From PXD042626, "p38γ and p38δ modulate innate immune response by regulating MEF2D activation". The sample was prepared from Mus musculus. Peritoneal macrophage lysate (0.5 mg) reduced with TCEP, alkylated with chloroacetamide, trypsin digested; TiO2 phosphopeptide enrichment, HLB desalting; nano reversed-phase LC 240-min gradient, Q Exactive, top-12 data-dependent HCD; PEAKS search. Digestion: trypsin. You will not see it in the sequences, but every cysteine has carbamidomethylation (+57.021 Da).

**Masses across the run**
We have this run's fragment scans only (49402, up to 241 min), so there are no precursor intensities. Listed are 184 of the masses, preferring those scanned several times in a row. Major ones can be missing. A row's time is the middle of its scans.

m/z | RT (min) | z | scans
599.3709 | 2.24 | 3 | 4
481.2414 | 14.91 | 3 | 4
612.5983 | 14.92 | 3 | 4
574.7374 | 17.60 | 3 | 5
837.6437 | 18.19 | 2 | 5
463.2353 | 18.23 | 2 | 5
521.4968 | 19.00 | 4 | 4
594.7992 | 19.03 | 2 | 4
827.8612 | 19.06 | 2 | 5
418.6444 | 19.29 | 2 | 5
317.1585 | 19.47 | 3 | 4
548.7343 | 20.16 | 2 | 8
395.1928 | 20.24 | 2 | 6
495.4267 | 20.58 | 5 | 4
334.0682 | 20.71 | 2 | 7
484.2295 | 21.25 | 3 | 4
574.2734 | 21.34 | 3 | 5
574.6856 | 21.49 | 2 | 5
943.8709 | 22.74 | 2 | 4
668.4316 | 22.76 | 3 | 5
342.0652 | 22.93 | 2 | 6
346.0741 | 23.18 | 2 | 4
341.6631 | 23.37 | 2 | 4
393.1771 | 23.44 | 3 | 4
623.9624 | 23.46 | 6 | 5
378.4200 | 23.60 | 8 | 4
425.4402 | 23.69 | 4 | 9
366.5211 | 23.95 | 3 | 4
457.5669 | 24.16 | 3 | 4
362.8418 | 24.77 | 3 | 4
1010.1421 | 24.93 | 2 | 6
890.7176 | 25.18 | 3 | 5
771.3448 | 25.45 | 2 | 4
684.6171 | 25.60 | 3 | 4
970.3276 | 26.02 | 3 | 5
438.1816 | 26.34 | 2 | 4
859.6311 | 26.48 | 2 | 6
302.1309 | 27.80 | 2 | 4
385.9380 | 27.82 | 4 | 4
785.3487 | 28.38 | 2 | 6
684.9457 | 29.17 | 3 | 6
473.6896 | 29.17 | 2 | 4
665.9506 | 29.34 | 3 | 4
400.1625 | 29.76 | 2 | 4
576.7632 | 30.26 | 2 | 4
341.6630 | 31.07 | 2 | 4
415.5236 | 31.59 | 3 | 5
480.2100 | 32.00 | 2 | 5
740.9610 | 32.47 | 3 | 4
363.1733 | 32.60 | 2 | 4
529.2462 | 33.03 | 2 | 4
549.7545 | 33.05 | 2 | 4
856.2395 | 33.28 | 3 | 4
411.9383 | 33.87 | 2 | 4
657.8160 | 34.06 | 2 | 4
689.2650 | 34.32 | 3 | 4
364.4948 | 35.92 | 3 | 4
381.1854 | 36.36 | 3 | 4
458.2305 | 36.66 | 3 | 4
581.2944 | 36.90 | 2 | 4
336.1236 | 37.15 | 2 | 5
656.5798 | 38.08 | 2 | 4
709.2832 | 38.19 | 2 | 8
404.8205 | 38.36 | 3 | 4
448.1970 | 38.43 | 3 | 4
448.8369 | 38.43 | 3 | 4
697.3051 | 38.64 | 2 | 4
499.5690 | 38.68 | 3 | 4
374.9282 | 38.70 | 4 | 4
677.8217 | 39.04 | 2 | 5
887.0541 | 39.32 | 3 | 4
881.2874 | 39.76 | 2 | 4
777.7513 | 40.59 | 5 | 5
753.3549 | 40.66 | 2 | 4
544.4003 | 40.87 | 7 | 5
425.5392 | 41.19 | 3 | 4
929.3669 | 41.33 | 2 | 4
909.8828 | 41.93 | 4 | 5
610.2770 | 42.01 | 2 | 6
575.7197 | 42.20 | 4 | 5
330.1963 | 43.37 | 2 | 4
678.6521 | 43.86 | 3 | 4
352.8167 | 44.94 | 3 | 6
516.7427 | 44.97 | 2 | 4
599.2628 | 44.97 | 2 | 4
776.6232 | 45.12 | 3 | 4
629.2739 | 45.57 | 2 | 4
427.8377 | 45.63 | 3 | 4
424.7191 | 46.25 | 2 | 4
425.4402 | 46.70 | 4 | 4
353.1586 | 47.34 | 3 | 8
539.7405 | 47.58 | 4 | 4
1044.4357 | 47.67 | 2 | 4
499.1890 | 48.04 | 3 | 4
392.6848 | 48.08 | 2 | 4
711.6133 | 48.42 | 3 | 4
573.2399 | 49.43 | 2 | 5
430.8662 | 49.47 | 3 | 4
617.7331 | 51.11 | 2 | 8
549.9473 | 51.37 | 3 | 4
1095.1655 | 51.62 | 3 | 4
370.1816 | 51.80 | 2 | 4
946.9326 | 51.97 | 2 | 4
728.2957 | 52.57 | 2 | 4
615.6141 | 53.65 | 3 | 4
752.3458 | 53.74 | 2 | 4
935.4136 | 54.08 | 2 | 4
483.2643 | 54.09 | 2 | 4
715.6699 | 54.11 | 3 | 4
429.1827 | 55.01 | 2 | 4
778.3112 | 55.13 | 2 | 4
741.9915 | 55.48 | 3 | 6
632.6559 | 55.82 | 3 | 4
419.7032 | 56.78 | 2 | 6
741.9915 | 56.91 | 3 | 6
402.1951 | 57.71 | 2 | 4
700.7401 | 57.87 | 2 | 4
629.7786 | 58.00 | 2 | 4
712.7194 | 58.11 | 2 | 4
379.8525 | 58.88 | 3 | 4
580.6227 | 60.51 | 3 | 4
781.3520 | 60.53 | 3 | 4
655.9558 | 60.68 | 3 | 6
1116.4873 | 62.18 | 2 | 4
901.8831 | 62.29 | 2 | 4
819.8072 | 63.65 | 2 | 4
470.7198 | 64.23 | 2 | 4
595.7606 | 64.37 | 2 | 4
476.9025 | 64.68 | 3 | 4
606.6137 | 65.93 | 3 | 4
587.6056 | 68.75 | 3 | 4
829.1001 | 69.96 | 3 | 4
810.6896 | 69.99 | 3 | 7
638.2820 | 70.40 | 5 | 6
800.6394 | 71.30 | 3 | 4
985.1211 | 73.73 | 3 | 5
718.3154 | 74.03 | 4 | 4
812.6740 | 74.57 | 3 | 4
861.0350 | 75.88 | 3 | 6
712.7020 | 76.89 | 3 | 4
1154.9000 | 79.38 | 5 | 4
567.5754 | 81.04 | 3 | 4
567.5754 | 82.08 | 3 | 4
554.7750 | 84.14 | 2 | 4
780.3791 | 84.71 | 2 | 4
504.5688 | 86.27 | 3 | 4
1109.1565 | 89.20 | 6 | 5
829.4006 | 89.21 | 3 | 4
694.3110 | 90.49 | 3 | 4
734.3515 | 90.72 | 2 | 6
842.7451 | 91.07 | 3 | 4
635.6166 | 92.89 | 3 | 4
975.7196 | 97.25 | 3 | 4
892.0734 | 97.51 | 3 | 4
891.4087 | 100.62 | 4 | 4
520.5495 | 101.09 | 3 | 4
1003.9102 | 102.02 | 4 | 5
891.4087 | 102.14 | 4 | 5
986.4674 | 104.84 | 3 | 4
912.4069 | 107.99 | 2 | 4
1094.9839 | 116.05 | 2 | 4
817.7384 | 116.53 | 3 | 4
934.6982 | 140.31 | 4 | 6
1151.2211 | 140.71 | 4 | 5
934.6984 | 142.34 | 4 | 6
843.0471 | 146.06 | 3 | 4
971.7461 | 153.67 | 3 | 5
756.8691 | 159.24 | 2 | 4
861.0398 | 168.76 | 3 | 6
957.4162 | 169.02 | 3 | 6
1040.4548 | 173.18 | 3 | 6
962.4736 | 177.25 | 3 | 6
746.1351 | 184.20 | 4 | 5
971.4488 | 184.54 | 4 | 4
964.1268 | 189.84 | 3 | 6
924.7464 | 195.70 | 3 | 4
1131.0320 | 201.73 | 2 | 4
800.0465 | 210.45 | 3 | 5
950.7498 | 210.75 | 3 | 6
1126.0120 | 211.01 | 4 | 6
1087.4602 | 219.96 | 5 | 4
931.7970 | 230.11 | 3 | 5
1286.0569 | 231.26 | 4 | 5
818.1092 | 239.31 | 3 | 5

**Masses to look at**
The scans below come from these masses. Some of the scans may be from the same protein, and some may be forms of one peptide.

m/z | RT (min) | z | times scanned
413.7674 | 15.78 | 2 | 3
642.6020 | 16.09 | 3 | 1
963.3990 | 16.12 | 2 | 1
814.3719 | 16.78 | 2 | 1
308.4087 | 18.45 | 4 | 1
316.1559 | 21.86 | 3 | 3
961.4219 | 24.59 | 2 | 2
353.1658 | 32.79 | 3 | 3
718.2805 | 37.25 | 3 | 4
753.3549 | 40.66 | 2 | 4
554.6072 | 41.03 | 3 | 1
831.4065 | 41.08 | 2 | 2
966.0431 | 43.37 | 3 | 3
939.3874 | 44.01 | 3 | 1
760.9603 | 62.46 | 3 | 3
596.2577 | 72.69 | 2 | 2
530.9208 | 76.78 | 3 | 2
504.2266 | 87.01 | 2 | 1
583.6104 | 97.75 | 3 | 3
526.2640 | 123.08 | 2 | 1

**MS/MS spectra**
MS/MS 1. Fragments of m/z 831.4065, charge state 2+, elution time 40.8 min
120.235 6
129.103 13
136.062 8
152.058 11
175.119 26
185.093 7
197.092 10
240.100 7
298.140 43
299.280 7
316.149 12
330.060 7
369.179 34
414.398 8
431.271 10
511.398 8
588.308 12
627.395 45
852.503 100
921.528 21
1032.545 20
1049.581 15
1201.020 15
Labelled peaks:
175.12 y1
197.09 b2-H2O
298.14 b3-H2O
316.15 b3
369.18 b4-H2O
431.27 y4
627.40 y6
852.50 y8
921.53 y9-H3PO4
1049.58 y10-H3PO4
Possible identities: {"[Acetyl]-ATTAQQS[Phospho]PQPVAGKR": "99%"}
Protein: THUMP domain-containing protein 1 (Thumpd1, Q99J36)

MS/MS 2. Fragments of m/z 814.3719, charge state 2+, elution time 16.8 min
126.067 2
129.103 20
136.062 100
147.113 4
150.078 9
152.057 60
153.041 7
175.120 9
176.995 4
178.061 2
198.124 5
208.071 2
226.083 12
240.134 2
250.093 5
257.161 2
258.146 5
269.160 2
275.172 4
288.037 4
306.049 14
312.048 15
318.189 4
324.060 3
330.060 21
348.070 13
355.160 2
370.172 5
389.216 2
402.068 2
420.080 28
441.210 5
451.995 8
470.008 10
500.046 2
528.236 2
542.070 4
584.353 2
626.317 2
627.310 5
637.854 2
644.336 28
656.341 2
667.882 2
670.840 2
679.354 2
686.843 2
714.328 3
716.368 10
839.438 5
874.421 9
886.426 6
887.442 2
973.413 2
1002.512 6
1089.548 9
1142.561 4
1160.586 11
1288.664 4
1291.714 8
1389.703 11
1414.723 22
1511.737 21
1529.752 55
Labelled peaks:
129.10 y1-H2O
147.11 y1
257.16 y2-H2O
258.15 y2-NH3
275.17 y2
370.17 b4-H3PO4
389.22 y3
441.21 b5-H3PO4
528.24 b6-H3PO4
626.32 y6-H2O
627.31 y6-NH3
644.34 y6
656.34 b7-H3PO4
679.35 y13-H3PO4++
874.42 y8
886.43 b9-H3PO4
1002.51 y9
1089.55 y10
1142.56 y11-H2O
1160.59 y11
1288.66 y12
1414.72 y14-H3PO4
Possible identities: {"DGS[Phospho]KASKTEPSANQK": "99%"}
Protein: Tyrosine-protein kinase HCK (Hck, P08103)

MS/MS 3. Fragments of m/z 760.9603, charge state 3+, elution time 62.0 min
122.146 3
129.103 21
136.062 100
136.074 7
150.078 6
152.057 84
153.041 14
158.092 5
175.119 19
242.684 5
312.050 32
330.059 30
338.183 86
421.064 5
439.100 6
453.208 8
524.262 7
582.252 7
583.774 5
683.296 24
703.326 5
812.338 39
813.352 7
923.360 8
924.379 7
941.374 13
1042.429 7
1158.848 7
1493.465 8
Labelled peaks:
136.07 immonium Y
158.09 y1-NH3
175.12 y1
338.18 y2
453.21 y3
524.26 b4-NH3
582.25 y4
683.30 y5
812.34 y6
923.36 y7-H2O
941.37 y7
1042.43 y8
Possible identities: {"QKFHDS[Phospho]EGDDTEETEDYR": "85%"}
Protein: Bcl-2-associated transcription factor 1 (Bclaf1, Q8K019)

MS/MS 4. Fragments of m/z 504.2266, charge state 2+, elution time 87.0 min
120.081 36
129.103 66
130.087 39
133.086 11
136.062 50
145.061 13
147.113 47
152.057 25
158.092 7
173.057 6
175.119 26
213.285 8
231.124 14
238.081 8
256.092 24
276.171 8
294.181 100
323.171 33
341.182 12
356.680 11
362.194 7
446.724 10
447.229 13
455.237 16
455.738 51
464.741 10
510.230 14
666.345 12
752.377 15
Labelled peaks: -
Possible identities: no peptide assigned

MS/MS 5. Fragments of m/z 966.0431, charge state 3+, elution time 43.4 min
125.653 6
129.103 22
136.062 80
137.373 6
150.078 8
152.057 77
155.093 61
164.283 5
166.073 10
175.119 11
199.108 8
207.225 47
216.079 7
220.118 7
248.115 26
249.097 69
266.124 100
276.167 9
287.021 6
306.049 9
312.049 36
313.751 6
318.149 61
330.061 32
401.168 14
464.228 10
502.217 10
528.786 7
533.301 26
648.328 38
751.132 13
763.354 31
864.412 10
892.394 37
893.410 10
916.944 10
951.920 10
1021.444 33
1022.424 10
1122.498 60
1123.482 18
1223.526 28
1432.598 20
Labelled peaks: -
Possible identities: unknown

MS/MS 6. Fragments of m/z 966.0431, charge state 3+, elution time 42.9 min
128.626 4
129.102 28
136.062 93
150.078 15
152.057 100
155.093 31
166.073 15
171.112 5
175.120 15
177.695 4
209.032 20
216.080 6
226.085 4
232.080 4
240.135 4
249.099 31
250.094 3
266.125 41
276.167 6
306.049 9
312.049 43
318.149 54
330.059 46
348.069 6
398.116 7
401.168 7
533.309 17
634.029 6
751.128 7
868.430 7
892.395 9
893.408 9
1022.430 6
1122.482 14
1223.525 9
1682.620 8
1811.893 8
Labelled peaks:
175.12 y1
249.10 b2-NH3
266.13 b2
276.17 y2
533.31 y4
892.40 y7
1122.48 y9
1223.53 y10
Possible identities: {"HQPT[Phospho]PTS[Phospho]DTSSESSATTEEDDEKTR": "10%", "HQPT[Phospho]PTSDTSSES[Phospho]SATTEEDDEKTR": "10%", "HQPT[Phospho]PTSDTSS[Phospho]ESSATTEEDDEKTR": "5%", "HQPT[Phospho]PTSDTSSESS[Phospho]ATTEEDDEKTR": "5%"}
Protein: T-lymphocyte surface antigen Ly-9 (Ly9, Q01965), if the peptide is right

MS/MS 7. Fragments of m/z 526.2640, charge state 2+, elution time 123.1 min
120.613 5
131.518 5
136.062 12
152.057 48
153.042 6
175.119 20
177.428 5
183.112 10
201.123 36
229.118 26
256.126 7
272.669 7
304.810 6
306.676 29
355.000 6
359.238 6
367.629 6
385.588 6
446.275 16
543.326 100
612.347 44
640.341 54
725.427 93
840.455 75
Labelled peaks:
175.12 y1
201.12 a2
229.12 b2
306.68 y6-H3PO4++
359.24 y3
446.28 y4
543.33 y5
612.35 y6-H3PO4
725.43 y7-H3PO4
840.46 y8-H3PO4
Possible identities: {"IDIS[Phospho]PSALR": "99%"}
Protein: Bcl-2-associated transcription factor 1 (Bclaf1, Q8K019)

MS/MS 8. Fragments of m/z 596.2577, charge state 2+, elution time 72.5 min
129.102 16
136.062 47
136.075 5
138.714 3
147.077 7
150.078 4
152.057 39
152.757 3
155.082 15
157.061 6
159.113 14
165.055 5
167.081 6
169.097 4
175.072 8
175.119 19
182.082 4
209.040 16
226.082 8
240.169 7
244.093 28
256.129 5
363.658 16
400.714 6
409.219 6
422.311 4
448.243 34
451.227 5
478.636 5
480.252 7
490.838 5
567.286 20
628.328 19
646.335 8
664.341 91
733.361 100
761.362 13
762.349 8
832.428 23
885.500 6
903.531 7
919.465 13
Labelled peaks:
147.08 a2
157.06 b2-H2O
175.07 b2
175.12 y1
244.09 b3-H2O
256.13 int(PSA)
409.22 y3
480.25 y4
567.29 y5
646.34 y6-H2O
664.34 y6
733.36 y7-H3PO4
832.43 y8-H3PO4
919.47 y9-H3PO4
Possible identities: {"SSSVS[Phospho]PSASFR": "99%"}
Protein: Transducin-like enhancer protein 4 (Tle4, Q62441)

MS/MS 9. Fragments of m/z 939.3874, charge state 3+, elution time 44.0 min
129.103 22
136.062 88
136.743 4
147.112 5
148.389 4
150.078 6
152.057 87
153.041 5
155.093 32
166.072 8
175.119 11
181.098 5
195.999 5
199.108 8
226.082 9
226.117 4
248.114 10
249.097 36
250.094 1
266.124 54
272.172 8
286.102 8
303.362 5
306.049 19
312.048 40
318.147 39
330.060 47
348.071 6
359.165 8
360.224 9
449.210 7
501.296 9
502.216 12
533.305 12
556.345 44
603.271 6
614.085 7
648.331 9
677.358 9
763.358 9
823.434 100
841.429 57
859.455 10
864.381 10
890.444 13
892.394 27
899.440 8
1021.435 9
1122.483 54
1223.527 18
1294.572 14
Labelled peaks:
175.12 y1
248.11 b2-H2O
249.10 b2-NH3
266.12 b2
502.22 y8-H2O++
533.31 y4
603.27 y10-H2O++
648.33 y5
763.36 y6
864.38 b8
892.39 y7
1021.44 y8
1122.48 y9
1223.53 y10
1294.57 y11
Possible identities: {"HQPTPTSDTSS[Phospho]ESSATTEEDDEKTR": "15%", "HQPTPTSDTSSESS[Phospho]ATTEEDDEKTR": "15%", "HQPTPTSDTSSES[Phospho]SATTEEDDEKTR": "15%", "HQPTPTSDTS[Phospho]SESSATTEEDDEKTR": "10%"}
Protein: T-lymphocyte surface antigen Ly-9 (Ly9, Q01965), if the peptide is right

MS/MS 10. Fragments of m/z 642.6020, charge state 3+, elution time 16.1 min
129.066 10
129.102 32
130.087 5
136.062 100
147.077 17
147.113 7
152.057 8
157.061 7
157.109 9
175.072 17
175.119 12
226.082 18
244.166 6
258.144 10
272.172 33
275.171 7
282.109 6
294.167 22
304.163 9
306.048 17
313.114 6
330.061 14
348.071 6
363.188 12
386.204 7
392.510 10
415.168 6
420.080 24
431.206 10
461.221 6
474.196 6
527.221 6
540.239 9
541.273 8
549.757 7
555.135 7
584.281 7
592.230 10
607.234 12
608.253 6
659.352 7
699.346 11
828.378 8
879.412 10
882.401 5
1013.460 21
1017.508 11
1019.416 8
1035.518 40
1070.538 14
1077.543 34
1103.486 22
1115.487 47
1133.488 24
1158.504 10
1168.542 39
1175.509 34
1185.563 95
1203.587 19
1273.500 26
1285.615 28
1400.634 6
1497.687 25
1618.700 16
Labelled peaks:
129.10 y1-H2O
130.09 y1-NH3
147.08 a2
147.11 y1
157.06 b2-H2O
175.07 b2
258.14 y2-NH3
275.17 y2
386.20 y3-H2O
541.27 y4
699.35 y6
828.38 y7
1013.46 y9
1285.62 y12
1400.63 y13
1497.69 y14
Possible identities: {"SSSS[Phospho]PDGSKGQESAHEQK": "70%", "SSS[Phospho]SPDGSKGQESAHEQK": "20%"}
Protein: Ribonuclease H1 (Rnaseh1, O70338)

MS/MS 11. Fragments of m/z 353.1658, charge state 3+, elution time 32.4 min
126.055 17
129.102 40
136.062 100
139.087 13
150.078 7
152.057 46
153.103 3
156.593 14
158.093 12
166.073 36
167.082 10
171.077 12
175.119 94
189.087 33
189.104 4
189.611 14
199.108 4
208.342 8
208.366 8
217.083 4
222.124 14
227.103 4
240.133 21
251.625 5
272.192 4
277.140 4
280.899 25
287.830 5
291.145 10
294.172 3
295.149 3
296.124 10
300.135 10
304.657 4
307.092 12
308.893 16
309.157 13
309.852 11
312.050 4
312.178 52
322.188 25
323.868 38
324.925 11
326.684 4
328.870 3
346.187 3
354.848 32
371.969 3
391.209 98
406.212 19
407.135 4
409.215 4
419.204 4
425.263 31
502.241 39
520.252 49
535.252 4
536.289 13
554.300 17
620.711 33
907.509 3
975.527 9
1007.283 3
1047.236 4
Labelled peaks:
156.59 y2++
158.09 y1-NH3
175.12 y1
222.12 b2-H2O
240.13 b2
295.15 y2-NH3
309.16 b3-H3PO4
312.18 y2
406.21 b4-H3PO4
407.14 b3
425.26 y3
535.25 b5-H3PO4
536.29 y4-H2O
554.30 y4
Possible identities: {"[Gln->pyro-Glu]-QKS[Phospho]PEIHR": "99%"}
Protein: Bcl-2-associated transcription factor 1 (Bclaf1, Q8K019)

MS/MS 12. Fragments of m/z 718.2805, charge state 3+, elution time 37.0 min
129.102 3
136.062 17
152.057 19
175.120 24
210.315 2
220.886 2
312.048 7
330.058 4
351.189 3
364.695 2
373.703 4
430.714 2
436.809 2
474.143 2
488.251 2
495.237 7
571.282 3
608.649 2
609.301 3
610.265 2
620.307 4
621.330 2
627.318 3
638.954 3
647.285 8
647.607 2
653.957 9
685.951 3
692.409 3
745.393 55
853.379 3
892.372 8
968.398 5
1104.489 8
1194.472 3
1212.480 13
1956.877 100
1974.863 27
Labelled peaks:
175.12 y1
430.71 y7++
488.25 y4
495.24 y8++
610.27 y10++
627.32 y5-NH3
745.39 y6
1104.49 y9
Possible identities: {"AS[Phospho]VRGSS[Phospho]EDDEDTRTPDR": "35%", "AS[Phospho]VRGS[Phospho]SEDDEDTRTPDR": "35%", "ASVRGS[Phospho]S[Phospho]EDDEDTRTPDR": "20%"}
Protein: LEM domain-containing protein 2 (Lemd2, Q6DVA0)

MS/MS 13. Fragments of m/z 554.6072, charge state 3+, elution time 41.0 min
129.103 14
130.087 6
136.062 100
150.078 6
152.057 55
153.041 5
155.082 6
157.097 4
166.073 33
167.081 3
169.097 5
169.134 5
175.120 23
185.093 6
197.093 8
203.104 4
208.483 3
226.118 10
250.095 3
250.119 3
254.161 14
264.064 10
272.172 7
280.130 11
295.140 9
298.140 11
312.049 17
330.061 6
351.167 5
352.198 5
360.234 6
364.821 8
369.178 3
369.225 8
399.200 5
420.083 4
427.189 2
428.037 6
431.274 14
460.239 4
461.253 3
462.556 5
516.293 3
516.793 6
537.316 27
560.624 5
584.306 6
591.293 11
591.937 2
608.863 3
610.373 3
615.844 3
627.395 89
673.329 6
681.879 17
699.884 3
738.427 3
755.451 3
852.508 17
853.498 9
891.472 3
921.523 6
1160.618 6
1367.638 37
The same neutral mass as scan 1, at another charge and at about the same time. Recurring here: that scan's y1, y4, y6 and y8.
Labelled peaks:
175.12 y1
197.09 b2-H2O
298.14 b3-H2O
360.23 y3
369.18 b4-H2O
431.27 y4
610.37 y6-NH3
627.40 y6
738.43 y7-NH3
755.45 y7
852.51 y8
921.52 y9-H3PO4
Possible identities: {"[Acetyl]-ATTAQQS[Phospho]PQPVAGKR": "95%"}
Protein: THUMP domain-containing protein 1 (Thumpd1, Q99J36)

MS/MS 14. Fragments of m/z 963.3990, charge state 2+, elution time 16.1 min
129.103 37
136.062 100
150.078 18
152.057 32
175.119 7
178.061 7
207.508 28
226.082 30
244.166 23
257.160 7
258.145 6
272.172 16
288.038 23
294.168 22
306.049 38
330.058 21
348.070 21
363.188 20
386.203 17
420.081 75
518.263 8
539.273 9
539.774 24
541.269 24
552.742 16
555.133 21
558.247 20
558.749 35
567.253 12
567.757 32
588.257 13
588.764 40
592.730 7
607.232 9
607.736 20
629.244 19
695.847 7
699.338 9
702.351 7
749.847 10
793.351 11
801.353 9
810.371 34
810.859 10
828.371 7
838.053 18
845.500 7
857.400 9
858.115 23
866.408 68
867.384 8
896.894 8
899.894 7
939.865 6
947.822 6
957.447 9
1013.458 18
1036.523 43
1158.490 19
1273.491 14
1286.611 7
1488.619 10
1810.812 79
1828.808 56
Labelled peaks:
129.10 y1-H2O
257.16 y2-H2O
258.15 y2-NH3
386.20 y3-H2O
541.27 y4
699.34 y6
810.37 y7-H2O
828.37 y7
1013.46 y9
Possible identities: {"S[Phospho]SSSPDGSKGQESAHEQK": "35%", "SSSS[Phospho]PDGSKGQESAHEQK": "10%", "SSSSPDGS[Phospho]KGQESAHEQK": "5%"}
Protein: Ribonuclease H1 (Rnaseh1, O70338), if the peptide is right

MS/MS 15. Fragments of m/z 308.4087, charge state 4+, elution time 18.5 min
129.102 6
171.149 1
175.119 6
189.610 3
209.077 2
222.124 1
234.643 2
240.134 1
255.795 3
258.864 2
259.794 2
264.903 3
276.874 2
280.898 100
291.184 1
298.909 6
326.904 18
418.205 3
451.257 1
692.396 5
Labelled peaks:
175.12 y1
234.64 y3++
240.13 b2-NH3
291.18 y4++
451.26 y3-NH3
692.40 y5-H2O
Possible identities: {"QKS[Phospho]PEIHRR": "90%"}
Protein: Bcl-2-associated transcription factor 1 (Bclaf1, Q8K019)

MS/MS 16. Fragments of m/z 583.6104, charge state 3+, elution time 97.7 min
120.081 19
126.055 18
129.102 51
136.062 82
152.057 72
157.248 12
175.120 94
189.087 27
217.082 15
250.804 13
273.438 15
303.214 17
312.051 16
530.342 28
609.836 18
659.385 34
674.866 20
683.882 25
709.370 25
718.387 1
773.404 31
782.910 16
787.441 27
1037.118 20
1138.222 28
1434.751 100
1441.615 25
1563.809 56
Labelled peaks:
120.08 immonium F
175.12 y1
189.09 a2
217.08 b2
303.21 y2
530.34 y4
609.84 y9++
659.39 y5
674.87 y10-NH3++
787.44 y6
1434.75 y11-H3PO4
1563.81 y12-H3PO4
Possible identities: {"SES[Phospho]FRFQQENLKR": "90%", "S[Phospho]ESFRFQQENLKR": "5%"}
Protein: Phosphoinositide 3-kinase adapter protein 1 (Pik3ap1, Q9EQ32)

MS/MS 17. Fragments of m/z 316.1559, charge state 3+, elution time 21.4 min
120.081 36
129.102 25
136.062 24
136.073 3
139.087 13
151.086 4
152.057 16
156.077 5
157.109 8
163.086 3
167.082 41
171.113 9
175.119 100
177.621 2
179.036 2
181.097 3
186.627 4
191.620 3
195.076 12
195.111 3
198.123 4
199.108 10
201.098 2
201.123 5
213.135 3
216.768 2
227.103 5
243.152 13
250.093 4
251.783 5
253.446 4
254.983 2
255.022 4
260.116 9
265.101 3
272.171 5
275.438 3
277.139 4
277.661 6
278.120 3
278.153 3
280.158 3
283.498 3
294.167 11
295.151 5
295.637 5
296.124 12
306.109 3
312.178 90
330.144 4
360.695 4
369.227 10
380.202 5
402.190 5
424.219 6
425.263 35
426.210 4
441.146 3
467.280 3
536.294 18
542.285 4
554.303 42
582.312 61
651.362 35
Relative to scan 11, this peptide measures about 111.03 Da lighter. Shared peaks include scan 11's y1, y2, y3 and y4.
Labelled peaks:
157.11 y1-H2O
175.12 y1
198.12 b2-H3PO4
199.11 int(PE-CO)
213.14 y3++
227.10 int(PE)
277.66 y4++
283.50 prec-H3PO4+++
294.17 y2-H2O
295.15 y2-NH3
312.18 y2
360.70 y6-H3PO4++
424.22 b4-H3PO4
425.26 y3
536.29 y4-H2O
554.30 y4
651.36 y5
Possible identities: {"KS[Phospho]PEIHR": "99%"}
Protein: Bcl-2-associated transcription factor 1 (Bclaf1, Q8K019) (or a close relative)

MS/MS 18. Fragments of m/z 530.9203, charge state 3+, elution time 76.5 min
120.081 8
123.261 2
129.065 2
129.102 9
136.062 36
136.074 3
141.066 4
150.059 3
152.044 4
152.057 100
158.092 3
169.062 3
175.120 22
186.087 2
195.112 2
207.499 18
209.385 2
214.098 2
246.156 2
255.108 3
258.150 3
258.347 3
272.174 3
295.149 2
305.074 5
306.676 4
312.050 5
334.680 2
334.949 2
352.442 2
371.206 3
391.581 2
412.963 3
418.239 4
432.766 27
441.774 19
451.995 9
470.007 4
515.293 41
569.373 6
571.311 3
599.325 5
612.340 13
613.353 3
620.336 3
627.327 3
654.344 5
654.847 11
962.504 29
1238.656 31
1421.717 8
Labelled peaks:
120.08 immonium F
158.09 a2
169.06 b2-NH3
175.12 y1
186.09 b2
246.16 y2
255.11 b3-H3PO4
258.15 y5++
306.68 y6++
371.21 y7-H2O++
418.24 y4
515.29 y5
571.31 y10++
612.34 y6
627.33 int(PPREF)
654.34 y12-H3PO4++
1238.66 y11
1421.72 y13-H3PO4
Possible identities: {"ANS[Phospho]PPREFPPATAR": "99%"}
Protein: Proteasome inhibitor PI31 subunit (Psmf1, Q8BHL8)

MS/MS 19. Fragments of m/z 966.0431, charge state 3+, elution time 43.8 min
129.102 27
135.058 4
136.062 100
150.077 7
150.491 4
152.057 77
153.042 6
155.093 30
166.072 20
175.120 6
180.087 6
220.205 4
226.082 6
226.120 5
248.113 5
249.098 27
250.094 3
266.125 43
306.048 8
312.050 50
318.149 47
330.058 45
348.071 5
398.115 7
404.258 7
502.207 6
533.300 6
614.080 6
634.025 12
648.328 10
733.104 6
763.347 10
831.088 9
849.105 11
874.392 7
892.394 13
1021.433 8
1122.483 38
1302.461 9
Labelled peaks:
175.12 y1
248.11 b2-H2O
249.10 b2-NH3
266.13 b2
404.26 y3
533.30 y4
648.33 y5
763.35 y6
874.39 y7-H2O
892.39 y7
1021.43 y8
1122.48 y9
1302.46 b23-NH3++
Possible identities: {"HQPT[Phospho]PTS[Phospho]DTSSESSATTEEDDEKTR": "5%", "HQPT[Phospho]PTSDTSSES[Phospho]SATTEEDDEKTR": "5%", "HQPT[Phospho]PTSDTSSESS[Phospho]ATTEEDDEKTR": "5%", "HQPT[Phospho]PTSDTSS[Phospho]ESSATTEEDDEKTR": "5%"}
Protein: T-lymphocyte surface antigen Ly-9 (Ly9, Q01965), if the peptide is right

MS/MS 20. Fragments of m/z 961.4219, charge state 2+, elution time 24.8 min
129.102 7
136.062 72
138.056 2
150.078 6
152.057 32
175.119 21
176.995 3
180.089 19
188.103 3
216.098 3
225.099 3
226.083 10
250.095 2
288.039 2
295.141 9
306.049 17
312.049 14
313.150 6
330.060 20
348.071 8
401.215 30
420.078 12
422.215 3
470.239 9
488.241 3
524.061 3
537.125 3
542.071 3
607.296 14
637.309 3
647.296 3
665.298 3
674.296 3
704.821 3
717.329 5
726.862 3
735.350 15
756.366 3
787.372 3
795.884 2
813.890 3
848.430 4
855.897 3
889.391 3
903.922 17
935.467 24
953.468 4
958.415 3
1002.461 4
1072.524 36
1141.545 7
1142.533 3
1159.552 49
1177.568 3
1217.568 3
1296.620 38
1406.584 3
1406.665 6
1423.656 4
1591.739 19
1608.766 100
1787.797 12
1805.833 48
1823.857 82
Labelled peaks:
175.12 y1
188.10 a2
216.10 b2
225.10 int(HS)
295.14 b3-H2O
313.15 b3
401.22 y3
470.24 y4-H3PO4
607.30 y5-H3PO4
637.31 a6
647.30 b6-H2O
665.30 b6
674.30 int(PSQHSH)
735.35 y6-H3PO4
756.37 y13-H3PO4++
848.43 y7-H3PO4
889.39 b8
935.47 y8-H3PO4
958.42 b9-H2O
1072.52 y9-H3PO4
1159.55 y10-H3PO4
1217.57 b11
1296.62 y11-H3PO4
1423.66 b13-H3PO4
1608.77 y14-H3PO4
Possible identities: {"NTPSQHSHSIQHS[Phospho]PER": "99%"}
Protein: Bcl-2-associated transcription factor 1 (Bclaf1, Q8K019)

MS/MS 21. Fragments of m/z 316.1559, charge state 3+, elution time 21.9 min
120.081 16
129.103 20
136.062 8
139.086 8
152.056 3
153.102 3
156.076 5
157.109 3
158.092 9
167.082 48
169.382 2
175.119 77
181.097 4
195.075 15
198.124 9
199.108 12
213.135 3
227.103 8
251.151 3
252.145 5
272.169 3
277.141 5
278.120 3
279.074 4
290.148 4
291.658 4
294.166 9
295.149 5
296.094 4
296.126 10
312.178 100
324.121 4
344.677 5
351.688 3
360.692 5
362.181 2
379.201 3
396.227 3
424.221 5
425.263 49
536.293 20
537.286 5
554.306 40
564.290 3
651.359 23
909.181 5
The same precursor as scan 17 and at about the same time. The peaks in common include that scan's y1, y2, y3, y3++, y4 and y5.
Labelled peaks:
157.11 y1-H2O
158.09 y1-NH3
175.12 y1
198.12 b2-H3PO4
199.11 int(PE-CO)
213.14 y3++
227.10 int(PE)
251.15 int(IH)
279.07 b2-NH3
294.17 y2-H2O
295.15 y2-NH3
312.18 y2
360.69 y6-H3PO4++
424.22 b4-H3PO4
425.26 y3
536.29 y4-H2O
554.31 y4
651.36 y5
Possible identities: {"KS[Phospho]PEIHR": "99%"}
Protein: Bcl-2-associated transcription factor 1 (Bclaf1, Q8K019) (or a close relative)

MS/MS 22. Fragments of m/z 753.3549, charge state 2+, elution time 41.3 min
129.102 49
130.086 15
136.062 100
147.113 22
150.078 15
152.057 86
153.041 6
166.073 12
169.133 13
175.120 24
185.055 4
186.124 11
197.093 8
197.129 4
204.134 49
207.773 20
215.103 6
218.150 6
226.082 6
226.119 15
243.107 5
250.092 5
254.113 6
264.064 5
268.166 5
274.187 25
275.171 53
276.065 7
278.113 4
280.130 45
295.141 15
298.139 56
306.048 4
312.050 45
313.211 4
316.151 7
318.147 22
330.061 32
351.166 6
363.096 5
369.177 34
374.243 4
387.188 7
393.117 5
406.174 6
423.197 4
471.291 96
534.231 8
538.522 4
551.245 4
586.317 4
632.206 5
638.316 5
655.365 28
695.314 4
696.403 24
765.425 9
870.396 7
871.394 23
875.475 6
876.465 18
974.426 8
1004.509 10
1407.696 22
Relative to scan 1, the neutral mass is about 156.10 Da lighter. Shared peaks include that scan's b3. Shifted by that mass: that scan's y4 to 275.17 (y3 here), y6 to 471.29 (y5 here), y8 to 696.40 (y7 here).
Labelled peaks:
129.10 y1-H2O
130.09 y1-NH3
147.11 y1
186.12 y2-H2O
197.09 b2-H2O
204.13 y2
215.10 b2
268.17 int(PVA)
275.17 y3
298.14 b3-H2O
316.15 b3
369.18 b4-H2O
374.24 y4
387.19 b4
393.12 int(QS[Phospho]P)
423.20 y8-H2O++
471.29 y5
696.40 y7
765.43 y8-H3PO4
Possible identities: {"[Acetyl]-ATTAQQS[Phospho]PQPVAGK": "99%"}
Protein: THUMP domain-containing protein 1 (Thumpd1, Q99J36)

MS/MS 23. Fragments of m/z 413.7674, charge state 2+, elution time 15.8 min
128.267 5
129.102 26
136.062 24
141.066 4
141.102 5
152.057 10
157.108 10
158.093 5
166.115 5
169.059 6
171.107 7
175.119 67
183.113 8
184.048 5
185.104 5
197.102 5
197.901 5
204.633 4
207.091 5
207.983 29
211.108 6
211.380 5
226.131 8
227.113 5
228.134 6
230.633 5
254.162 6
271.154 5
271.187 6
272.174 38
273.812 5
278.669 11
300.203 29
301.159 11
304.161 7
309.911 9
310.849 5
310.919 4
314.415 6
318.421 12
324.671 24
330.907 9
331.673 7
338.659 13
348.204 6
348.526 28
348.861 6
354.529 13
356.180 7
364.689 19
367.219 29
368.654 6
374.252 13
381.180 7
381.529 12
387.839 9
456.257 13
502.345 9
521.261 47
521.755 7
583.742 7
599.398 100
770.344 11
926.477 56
Labelled peaks:
157.11 y1-H2O
158.09 y1-NH3
175.12 y1
211.11 b2-NH3
228.13 b2
300.20 y5++
374.25 y3
502.35 y4
599.40 y5
Possible identities: {"LNPKKAR": "45%"}
Protein: Filamin-A (Flna, Q8BTM8) (or a close relative), if the peptide is right

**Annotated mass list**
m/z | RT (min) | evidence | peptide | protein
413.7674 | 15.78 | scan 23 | LNPKKAR (only a guess) | Flna (or a close relative), if the peptide is right
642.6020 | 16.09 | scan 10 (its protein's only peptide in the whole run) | SSSS[Phospho]PDGSKGQESAHEQK (site uncertain) | Rnaseh1 (rests on one peptide)
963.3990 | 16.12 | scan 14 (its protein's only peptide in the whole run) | S[Phospho]SSSPDGSKGQESAHEQK (only a guess) | Rnaseh1, if the peptide is right (rests on one peptide)
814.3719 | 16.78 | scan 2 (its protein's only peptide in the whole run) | DGS[Phospho]KASKTEPSANQK | Hck (rests on one peptide)
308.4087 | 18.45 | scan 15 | QKS[Phospho]PEIHRR | Bclaf1
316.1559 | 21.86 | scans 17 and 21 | KS[Phospho]PEIHR | Bclaf1 (or a close relative)
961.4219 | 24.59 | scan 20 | NTPSQHSHSIQHS[Phospho]PER | Bclaf1
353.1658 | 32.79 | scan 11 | [Gln->pyro-Glu]-QKS[Phospho]PEIHR | Bclaf1
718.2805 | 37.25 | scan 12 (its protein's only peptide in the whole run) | AS[Phospho]VRGSS[Phospho]EDDEDTRTPDR (site uncertain) | Lemd2 (rests on one peptide)
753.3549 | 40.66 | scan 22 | [Acetyl]-ATTAQQS[Phospho]PQPVAGK | Thumpd1
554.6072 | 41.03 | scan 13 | [Acetyl]-ATTAQQS[Phospho]PQPVAGKR | Thumpd1
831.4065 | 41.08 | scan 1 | [Acetyl]-ATTAQQS[Phospho]PQPVAGKR | Thumpd1
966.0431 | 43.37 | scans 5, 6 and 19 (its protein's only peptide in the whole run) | HQPT[Phospho]PTS[Phospho]DTSSESSATTEEDDEKTR (only a guess) | Ly9, if the peptide is right (rests on one peptide)
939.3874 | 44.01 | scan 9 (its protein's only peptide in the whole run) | HQPTPTSDTSS[Phospho]ESSATTEEDDEKTR (only a guess) | Ly9, if the peptide is right (rests on one peptide)
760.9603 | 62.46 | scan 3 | QKFHDS[Phospho]EGDDTEETEDYR | Bclaf1
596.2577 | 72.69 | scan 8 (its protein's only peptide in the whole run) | SSSVS[Phospho]PSASFR | Tle4 (rests on one peptide)
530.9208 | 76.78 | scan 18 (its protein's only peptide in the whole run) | ANS[Phospho]PPREFPPATAR | Psmf1 (rests on one peptide)
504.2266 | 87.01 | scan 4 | no label | -
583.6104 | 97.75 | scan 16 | SES[Phospho]FRFQQENLKR (site uncertain) | Pik3ap1
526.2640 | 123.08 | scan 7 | IDIS[Phospho]PSALR | Bclaf1

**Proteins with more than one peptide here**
- Scans 1, 13 and 22: 2 peptides of THUMP domain-containing protein 1 (Thumpd1, Q99J36). These scans cover residues 2-16 of its 350 residues.
- Scans 3, 7, 11, 15, 17, 20 and 21: 6 peptides of Bcl-2-associated transcription factor 1 (Bclaf1, Q8K019). These scans cover residues 255-270, 390-407 and 644-661 of its 919 residues. 1 of the peptides could also come from a close relative.